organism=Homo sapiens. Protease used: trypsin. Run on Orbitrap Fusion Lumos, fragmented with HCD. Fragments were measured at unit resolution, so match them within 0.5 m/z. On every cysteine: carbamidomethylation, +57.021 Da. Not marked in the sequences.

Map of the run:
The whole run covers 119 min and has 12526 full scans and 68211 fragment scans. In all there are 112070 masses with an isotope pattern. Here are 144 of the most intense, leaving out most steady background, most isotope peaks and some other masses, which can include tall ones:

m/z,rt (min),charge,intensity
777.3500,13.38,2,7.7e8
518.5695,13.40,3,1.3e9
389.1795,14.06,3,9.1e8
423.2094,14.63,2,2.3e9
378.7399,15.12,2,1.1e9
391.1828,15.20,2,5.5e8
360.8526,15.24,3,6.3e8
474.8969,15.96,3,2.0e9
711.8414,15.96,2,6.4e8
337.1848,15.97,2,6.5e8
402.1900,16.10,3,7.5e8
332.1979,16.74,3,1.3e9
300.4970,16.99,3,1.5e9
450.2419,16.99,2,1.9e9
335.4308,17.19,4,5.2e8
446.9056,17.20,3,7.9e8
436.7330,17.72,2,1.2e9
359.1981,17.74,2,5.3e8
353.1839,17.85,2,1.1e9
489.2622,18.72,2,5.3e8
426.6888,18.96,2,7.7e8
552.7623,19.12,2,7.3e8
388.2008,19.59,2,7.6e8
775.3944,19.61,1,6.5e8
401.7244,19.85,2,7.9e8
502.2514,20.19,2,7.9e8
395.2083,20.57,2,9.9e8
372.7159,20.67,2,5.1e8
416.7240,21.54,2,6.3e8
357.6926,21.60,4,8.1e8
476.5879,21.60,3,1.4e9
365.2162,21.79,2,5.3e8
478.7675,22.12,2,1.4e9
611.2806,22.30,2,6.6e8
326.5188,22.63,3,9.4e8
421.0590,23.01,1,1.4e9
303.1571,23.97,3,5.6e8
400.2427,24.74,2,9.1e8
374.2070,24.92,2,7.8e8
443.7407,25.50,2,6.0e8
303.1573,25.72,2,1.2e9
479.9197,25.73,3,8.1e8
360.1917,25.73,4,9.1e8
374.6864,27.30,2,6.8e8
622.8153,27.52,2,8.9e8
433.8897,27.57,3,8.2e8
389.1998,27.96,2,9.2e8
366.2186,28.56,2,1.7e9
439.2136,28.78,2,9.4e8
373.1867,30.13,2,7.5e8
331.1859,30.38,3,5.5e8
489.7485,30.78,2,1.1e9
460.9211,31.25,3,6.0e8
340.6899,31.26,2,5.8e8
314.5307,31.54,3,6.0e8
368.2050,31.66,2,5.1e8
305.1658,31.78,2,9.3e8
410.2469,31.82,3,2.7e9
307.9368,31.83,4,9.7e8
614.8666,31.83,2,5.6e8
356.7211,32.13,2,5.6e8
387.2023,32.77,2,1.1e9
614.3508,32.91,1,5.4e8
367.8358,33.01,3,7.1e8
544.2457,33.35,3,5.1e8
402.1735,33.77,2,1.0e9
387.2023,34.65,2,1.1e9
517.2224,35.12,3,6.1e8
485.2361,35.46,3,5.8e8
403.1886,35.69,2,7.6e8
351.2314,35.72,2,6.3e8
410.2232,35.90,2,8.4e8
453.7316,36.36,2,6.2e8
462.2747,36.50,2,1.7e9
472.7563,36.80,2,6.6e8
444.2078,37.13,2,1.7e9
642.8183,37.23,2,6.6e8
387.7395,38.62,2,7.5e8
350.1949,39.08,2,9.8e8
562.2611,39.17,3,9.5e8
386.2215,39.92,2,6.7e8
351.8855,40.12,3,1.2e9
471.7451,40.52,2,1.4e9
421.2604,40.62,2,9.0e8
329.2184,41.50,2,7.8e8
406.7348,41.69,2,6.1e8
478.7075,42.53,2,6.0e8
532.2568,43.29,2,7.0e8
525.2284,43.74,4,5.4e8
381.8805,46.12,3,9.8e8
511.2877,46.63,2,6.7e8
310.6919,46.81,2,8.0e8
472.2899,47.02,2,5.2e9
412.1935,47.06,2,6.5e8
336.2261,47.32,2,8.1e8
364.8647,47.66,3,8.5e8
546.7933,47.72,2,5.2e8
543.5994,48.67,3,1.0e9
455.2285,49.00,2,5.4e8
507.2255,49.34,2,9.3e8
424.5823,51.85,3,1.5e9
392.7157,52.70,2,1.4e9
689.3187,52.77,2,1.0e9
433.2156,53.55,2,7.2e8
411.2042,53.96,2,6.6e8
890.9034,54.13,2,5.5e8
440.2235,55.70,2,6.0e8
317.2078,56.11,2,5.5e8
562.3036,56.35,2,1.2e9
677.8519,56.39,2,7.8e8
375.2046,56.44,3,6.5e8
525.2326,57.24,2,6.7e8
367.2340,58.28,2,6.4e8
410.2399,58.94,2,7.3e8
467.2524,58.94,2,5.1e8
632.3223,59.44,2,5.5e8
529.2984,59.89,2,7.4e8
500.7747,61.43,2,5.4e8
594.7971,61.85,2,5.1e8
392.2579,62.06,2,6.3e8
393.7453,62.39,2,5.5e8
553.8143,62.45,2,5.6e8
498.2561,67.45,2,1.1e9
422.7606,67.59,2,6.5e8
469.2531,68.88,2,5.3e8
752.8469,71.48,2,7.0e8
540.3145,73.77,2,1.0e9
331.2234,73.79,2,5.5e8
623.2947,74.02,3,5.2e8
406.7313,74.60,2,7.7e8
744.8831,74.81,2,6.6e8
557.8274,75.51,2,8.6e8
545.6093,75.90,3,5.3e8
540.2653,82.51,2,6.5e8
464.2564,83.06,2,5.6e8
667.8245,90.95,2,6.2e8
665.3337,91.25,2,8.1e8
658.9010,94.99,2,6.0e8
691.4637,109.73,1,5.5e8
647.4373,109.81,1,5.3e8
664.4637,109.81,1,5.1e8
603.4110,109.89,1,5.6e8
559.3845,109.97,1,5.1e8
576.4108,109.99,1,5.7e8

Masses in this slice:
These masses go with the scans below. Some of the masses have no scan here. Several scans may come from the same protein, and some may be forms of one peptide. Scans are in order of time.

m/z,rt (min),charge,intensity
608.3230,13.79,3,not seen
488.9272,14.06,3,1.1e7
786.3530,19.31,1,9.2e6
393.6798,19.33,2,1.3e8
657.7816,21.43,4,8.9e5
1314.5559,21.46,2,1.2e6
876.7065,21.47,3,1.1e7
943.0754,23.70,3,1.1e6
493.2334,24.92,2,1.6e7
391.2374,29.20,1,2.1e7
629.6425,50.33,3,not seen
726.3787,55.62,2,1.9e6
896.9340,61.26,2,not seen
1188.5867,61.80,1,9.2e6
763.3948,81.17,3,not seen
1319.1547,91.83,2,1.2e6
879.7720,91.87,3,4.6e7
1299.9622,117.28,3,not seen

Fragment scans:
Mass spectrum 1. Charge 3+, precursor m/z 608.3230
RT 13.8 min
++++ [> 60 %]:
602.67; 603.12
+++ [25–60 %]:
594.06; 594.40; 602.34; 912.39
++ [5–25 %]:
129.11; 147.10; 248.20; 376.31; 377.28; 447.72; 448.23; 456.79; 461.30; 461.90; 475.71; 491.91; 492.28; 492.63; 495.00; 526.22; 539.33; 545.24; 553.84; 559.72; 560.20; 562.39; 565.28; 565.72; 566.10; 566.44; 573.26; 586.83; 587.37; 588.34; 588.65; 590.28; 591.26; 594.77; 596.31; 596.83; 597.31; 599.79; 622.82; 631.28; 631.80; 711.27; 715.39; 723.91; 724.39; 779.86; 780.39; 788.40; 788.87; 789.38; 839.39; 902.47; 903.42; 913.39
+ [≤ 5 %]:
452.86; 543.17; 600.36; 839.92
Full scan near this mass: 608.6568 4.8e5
Suggested sequence: RRPENPK(+43.01)PQDGKETK (confidence 15%); (+43.01)-RRPENPKPQDGKETK (confidence 15%)
Too few site-determining ions to place the modification firmly.
Fragment ions, assuming the first: y1 (147.10) | y2 (248.20) | y5 (562.39) | y8 (902.47) | b4 (539.33) | b7(2+) (461.30) | b10(2+) (631.28) | b12(2+) (723.91) | b13(2+) (788.87) | b13(3+) (526.22) | a1 or y1-18 (129.11) | p-18(3+) (602.67) | y8+i (903.42)

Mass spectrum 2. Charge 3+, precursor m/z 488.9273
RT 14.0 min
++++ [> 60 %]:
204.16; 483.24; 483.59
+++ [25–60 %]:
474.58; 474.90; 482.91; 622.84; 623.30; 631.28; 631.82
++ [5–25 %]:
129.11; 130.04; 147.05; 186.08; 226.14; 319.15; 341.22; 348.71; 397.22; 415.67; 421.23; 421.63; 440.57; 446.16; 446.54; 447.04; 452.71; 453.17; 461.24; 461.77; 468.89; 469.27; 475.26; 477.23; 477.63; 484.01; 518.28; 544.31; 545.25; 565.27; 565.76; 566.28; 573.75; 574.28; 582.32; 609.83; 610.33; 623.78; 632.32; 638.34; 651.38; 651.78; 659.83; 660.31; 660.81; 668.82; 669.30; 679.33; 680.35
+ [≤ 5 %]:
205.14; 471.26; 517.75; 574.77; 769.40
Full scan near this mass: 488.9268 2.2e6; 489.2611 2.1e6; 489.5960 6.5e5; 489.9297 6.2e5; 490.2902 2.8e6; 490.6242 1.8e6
Suggested sequence: (+43.01)-RRPENPKPQDGK (confidence 60%)
Fragment ions: y1 (147.05) | y2 (204.16) | y3 (319.15) | y5 (544.31) | y7 (769.40) | b3 (453.17) | b4 (582.32) | b5(2+) (348.71) | b6(2+) (397.22) | b7(2+) (461.24) | b9(2+) (573.75) | b10(2+) (631.28) | b11(2+) (660.31) | y1-18 (129.11) | b5-17 (679.33) | p-18(3+) (483.24) | y5+i (545.25)

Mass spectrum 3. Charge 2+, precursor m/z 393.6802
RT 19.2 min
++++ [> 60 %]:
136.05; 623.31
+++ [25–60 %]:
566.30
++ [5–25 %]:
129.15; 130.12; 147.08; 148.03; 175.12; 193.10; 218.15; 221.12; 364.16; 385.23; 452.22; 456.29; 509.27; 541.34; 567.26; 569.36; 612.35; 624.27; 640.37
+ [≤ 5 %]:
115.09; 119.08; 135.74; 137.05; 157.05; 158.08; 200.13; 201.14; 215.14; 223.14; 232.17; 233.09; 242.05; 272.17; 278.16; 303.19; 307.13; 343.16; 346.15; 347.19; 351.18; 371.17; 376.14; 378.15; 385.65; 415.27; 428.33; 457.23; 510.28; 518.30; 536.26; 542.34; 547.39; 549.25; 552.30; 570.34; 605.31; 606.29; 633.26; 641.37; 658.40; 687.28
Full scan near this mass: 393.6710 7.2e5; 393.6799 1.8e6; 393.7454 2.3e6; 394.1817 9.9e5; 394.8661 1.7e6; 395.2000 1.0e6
Suggested sequence: YGGGGYGR (confidence 99%)
Fragment ions: y1 (175.12) | y2 (232.17) | y4 (452.22) | y5 (509.27) | y6 (566.30) | y7 (623.31) | b2 (221.12) | b3 (278.16) | b7 (612.35) | y1-18 (157.05) | y2-17 (215.14) | y6-17 (549.25) | y7-18 (605.31) | y7-17 (606.29) | a2 (193.10) | a5 (364.16) | y5+i (510.28) | y6+i (567.26) | y7+i (624.27)

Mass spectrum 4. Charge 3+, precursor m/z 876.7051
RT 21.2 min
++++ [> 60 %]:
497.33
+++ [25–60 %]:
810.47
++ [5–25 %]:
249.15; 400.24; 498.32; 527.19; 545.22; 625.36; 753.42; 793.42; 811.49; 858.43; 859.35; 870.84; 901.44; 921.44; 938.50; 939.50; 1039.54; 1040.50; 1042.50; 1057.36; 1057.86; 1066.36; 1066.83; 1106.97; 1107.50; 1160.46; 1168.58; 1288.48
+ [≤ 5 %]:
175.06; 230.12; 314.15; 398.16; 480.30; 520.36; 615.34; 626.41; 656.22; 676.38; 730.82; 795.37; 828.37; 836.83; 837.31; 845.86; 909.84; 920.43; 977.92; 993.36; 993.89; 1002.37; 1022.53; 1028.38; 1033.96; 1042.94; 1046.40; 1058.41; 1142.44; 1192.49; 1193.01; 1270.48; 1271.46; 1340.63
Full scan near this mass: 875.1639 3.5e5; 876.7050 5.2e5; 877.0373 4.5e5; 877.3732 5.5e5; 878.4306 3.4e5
Suggested sequence: EDGNEEDKENQGDETQGQQPPQR (confidence 99%)
Fragment ions: y1 (175.06) | y3 (400.24) | y4 (497.33) | y4(2+) (249.15) | y5 (625.36) | y6 (753.42) | y7 (810.47) | y8 (938.50) | y9 (1039.54) | y9(2+) (520.36) | y10 (1168.58) | y12 (1340.63) | y17(2+) (977.92) | y18(2+) (1042.50) | y19(2+) (1106.97) | y21(2+) (1192.49) | b5 (545.22) | b9 (1046.40) | b10 (1160.46) | b11 (1288.48) | b13(2+) (730.82) | b15(2+) (845.86) | b16(2+) (909.84) | b18(2+) (1002.37) | b19(2+) (1066.36) | y4-17 (480.30) | y7-17 (793.42) | y8-17 (921.44) | y9-17 (1022.53) | b4-18 (398.16) | b5-18 (527.19) | b6-18 (656.22) | b9-18 (1028.38) | b10-18 (1142.44) | b11-18 (1270.48) | y4+i (498.32) | y5+i (626.41) | y7+i (811.49) | y8+i (939.50) | y9+i (1040.50)

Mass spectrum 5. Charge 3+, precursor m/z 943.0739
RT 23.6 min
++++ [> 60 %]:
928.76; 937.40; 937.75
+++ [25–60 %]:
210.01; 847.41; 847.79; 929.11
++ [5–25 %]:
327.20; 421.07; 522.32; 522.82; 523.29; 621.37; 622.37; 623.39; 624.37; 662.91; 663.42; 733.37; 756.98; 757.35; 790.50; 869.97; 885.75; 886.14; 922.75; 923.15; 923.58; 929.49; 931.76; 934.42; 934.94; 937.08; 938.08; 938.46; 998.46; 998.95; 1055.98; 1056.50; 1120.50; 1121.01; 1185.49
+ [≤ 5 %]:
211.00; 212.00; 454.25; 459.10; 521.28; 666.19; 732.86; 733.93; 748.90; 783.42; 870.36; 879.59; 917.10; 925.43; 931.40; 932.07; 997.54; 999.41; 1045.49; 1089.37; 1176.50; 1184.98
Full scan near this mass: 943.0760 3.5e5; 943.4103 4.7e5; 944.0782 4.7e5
Suggested sequence: unassigned

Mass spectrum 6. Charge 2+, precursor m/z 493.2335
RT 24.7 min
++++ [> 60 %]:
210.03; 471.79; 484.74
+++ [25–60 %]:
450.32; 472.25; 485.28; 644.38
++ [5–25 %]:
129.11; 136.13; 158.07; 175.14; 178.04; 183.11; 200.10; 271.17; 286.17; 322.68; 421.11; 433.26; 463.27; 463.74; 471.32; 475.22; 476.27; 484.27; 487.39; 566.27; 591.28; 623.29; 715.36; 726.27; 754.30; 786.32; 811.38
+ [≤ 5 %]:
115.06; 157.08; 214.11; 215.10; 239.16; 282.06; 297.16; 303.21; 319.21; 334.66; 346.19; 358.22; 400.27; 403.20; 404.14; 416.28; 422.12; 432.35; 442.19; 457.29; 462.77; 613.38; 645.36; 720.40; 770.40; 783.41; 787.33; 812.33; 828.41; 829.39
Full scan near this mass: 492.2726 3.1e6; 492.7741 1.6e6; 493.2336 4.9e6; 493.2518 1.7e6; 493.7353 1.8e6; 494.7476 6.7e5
Relative to scan 3, this peptide measures about 199.11 Da heavier. The peaks in common include scan 3's y1, y6 and y7. Shifted by that mass: scan 3's b7 to 811.38 (b8 here).
Suggested sequence: (+43.01)-RYGGGGYGR (confidence 75%)
Fragment ions: y1 (175.14) | y6 (566.27) | y7 (623.29) | y8 (786.32) | b1 (200.10) | b6 (591.28) | b7 (754.30) | b8 (811.38) | y1-18 (157.08) | y1-17 (158.07) | y2-18 (214.11) | y2-17 (215.10) | b2-17 (346.19) | b3-17 (403.20) | p-18(2+) (484.27) | immonium Y (136.13) | y8+i (787.33)

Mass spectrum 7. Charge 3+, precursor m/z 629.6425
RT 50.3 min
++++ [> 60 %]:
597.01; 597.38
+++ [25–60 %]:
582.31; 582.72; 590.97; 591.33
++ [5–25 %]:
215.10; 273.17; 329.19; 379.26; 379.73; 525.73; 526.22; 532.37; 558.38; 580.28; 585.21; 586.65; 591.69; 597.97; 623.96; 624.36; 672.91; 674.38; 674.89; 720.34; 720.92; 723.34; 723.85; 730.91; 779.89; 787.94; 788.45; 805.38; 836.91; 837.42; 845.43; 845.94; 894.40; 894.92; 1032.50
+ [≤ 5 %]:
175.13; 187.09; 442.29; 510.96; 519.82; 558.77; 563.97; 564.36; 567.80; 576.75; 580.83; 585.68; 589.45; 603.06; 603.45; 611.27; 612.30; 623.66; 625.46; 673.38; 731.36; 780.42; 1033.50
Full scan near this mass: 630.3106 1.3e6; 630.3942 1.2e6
Suggested sequence: VDNLTYRTS(+79.97)PDTLRR (confidence 90%); VDNLTYRT(+79.97)SPDTLRR (confidence 5%)
Too few site-determining ions to place the modification firmly.
Fragment ions, assuming the first: y1 (175.13) | y4(2+) (273.17) | y6(2+) (379.26) | y9(2+) (591.33) | y10(2+) (672.91) | y11(2+) (723.34) | y12(2+) (779.89) | y13(2+) (836.91) | y14(2+) (894.40) | b2 (215.10) | b3 (329.19) | b4 (442.29) | y9-18(2+) (582.31) | y11-98(2+) (674.38) | y12-98(2+) (730.91) | y13-98(2+) (787.94) | b5-17 (526.22) | b9-98 (1032.50) | a2 (187.09) | y14-98(2+) or b7-17 (845.43) | p-98(3+) (597.38) | b9-98+i (1033.50)

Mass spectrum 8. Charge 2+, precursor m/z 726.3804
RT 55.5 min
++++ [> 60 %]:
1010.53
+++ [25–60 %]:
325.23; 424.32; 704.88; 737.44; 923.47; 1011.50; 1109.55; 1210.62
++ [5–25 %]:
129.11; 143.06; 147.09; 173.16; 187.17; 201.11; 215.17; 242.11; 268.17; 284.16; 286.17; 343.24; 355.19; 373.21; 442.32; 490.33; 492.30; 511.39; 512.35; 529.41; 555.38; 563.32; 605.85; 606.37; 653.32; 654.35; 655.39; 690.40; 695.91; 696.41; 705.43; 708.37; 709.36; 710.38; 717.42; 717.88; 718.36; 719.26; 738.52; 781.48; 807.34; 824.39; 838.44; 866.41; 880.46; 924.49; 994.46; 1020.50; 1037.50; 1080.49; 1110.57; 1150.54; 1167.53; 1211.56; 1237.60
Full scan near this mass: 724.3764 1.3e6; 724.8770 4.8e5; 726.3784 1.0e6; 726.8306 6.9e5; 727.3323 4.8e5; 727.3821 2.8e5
Suggested sequence: (+43.01)-VVTVSGEPEQVHK (confidence 85%)
Fragment ions: y1 (147.09) | y2 (284.16) | y6 (737.44) | y7 (866.41) | y8 (923.47) | y9 (1010.53) | y10 (1109.55) | y10(2+) (555.38) | y11 (1210.62) | y11(2+) (605.85) | y12(2+) (655.39) | b1 (143.06) | b2 (242.11) | b3 (343.24) | b4 (442.32) | b5 (529.41) | b12(2+) (653.32) | y1-18 (129.11) | b3-18 (325.23) | b4-18 (424.32) | b11-18 (1150.54) | p-18(2+) (717.42) | y6+i (738.52) | y8+i (924.49) | y9+i (1011.50) | y10+i (1110.57) | y11+i (1211.56)

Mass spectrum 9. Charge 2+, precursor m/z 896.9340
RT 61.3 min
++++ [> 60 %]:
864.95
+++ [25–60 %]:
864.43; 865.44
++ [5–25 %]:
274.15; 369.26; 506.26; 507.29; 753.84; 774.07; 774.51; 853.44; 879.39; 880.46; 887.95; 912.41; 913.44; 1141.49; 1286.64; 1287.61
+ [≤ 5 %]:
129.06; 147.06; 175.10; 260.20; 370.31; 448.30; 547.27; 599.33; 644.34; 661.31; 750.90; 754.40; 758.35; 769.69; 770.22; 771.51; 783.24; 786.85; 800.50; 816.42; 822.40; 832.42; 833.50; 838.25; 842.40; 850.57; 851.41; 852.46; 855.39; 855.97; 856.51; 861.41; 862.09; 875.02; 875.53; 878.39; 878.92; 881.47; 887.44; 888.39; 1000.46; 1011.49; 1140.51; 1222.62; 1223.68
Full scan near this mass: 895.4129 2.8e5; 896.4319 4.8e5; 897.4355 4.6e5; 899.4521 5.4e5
Suggested sequence: unknown

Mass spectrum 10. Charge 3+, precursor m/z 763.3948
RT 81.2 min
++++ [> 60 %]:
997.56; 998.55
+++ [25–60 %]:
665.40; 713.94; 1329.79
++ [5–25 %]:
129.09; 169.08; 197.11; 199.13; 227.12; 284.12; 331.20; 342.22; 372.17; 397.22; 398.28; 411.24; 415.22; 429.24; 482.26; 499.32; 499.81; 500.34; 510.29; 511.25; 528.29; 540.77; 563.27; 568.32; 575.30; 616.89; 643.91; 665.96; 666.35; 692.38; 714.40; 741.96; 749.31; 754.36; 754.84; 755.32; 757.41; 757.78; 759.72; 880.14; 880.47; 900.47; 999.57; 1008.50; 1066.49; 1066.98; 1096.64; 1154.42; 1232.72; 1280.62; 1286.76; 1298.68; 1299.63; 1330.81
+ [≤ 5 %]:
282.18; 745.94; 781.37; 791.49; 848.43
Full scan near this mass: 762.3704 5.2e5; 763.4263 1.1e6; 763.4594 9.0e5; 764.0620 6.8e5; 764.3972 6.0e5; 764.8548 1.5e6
Suggested sequence: RPPPDVEGMTSLKVDNLTYR (confidence 99%)
Fragment ions: y6 (781.37) | y7 (880.47) | y8 (1008.50) | y13(2+) (749.31) | y19(2+) (1066.49) | b5 (563.27) | b5(2+) (282.18) | b7 (791.49) | b8 (848.43) | b10(2+) (540.77) | b12 (1280.62) | b14(2+) (754.36) | b11-18(2+) (575.30) | a1 (129.09) | p-18(3+) (757.78)

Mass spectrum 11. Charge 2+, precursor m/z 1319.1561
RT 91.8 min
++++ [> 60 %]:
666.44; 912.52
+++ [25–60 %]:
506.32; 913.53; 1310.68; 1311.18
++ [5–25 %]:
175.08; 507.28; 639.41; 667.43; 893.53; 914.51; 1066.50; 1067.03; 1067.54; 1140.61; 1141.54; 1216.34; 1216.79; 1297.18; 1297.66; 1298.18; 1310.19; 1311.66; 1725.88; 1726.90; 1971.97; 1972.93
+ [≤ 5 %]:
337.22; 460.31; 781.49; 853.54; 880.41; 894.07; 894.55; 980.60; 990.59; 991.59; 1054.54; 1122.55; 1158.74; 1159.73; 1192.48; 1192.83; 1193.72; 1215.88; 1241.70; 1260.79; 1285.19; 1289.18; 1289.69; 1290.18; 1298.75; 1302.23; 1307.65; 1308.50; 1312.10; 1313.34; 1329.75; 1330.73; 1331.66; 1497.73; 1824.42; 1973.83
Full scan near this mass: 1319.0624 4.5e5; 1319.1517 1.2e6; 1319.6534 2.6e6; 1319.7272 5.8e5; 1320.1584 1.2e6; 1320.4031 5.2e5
Against scan 10, the neutral mass is about 349.14 Da heavier. Recurring here: scan 10's y6 and y7. Moved by the same mass: scan 10's b5 to 912.52 (b8 here), b7 to 1140.61 (b10 here).
Suggested sequence: (+42.01)-SYGRPPPDVEGMTSLKVDNLTYR (confidence 90%)
Fragment ions: y1 (175.08) | y5 (666.44) | y6 (781.49) | y7 (880.41) | y13 (1497.73) | y15 (1725.88) | b4 (506.32) | b8 (912.52) | b10 (1140.61) | b18 (1971.97) | y8-18 (990.59) | b10-18 (1122.55) | p-18(2+) (1310.19) | b4+i (507.28) | y5+i (667.43) | b8+i (913.53) | b10+i (1141.54) | y15+i (1726.90) | b18+i (1972.93)

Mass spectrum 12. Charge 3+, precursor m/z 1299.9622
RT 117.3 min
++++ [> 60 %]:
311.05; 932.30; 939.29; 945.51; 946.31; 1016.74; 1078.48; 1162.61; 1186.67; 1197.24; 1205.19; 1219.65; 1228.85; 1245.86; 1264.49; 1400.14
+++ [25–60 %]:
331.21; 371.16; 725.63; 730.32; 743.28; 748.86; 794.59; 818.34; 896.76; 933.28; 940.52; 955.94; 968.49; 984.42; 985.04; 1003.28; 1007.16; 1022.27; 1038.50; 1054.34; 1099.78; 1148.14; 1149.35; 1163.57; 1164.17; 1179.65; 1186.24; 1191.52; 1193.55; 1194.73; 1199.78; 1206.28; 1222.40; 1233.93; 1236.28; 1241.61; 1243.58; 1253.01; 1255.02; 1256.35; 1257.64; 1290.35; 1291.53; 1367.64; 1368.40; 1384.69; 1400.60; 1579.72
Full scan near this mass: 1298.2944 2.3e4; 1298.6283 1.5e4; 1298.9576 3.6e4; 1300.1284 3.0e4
Suggested sequence: no peptide assigned

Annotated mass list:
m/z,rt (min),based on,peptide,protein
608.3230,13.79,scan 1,RRPENPK(+43.01)PQDGKETK (only a guess),"YBX1, if the peptide is right"
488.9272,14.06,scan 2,(+43.01)-RRPENPKPQDGK (uncertain),"YBX1, if the peptide is right"
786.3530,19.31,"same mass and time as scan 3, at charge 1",YGGGGYGR,SRSF2
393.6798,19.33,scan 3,YGGGGYGR,SRSF2
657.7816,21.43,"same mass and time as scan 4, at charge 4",EDGNEEDKENQGDETQGQQPPQR,YBX1
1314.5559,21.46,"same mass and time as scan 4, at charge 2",EDGNEEDKENQGDETQGQQPPQR,YBX1
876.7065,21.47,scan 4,EDGNEEDKENQGDETQGQQPPQR,YBX1
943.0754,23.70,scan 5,unknown,-
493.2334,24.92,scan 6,(+43.01)-RYGGGGYGR (uncertain),"SRSF2, if the peptide is right"
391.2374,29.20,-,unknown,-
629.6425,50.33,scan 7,VDNLTYRTS(+79.97)PDTLRR (site uncertain),SRSF2
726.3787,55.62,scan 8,(+43.01)-VVTVSGEPEQVHK,NOVA2
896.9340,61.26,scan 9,unknown,-
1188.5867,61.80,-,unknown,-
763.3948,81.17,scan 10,RPPPDVEGMTSLKVDNLTYR,SRSF2
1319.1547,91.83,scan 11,(+42.01)-SYGRPPPDVEGMTSLKVDNLTYR,SRSF2
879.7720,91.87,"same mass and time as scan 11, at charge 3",(+42.01)-SYGRPPPDVEGMTSLKVDNLTYR,SRSF2
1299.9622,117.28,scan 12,unknown,-

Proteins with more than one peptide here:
- Scans 3, 7, 10 and 11: 4 peptides of Serine/arginine-rich splicing factor 2 (SRSF2, Q01130). These scans cover residues 2-32 and 110-117 of its 221 residues. Scan 6 may belong here too.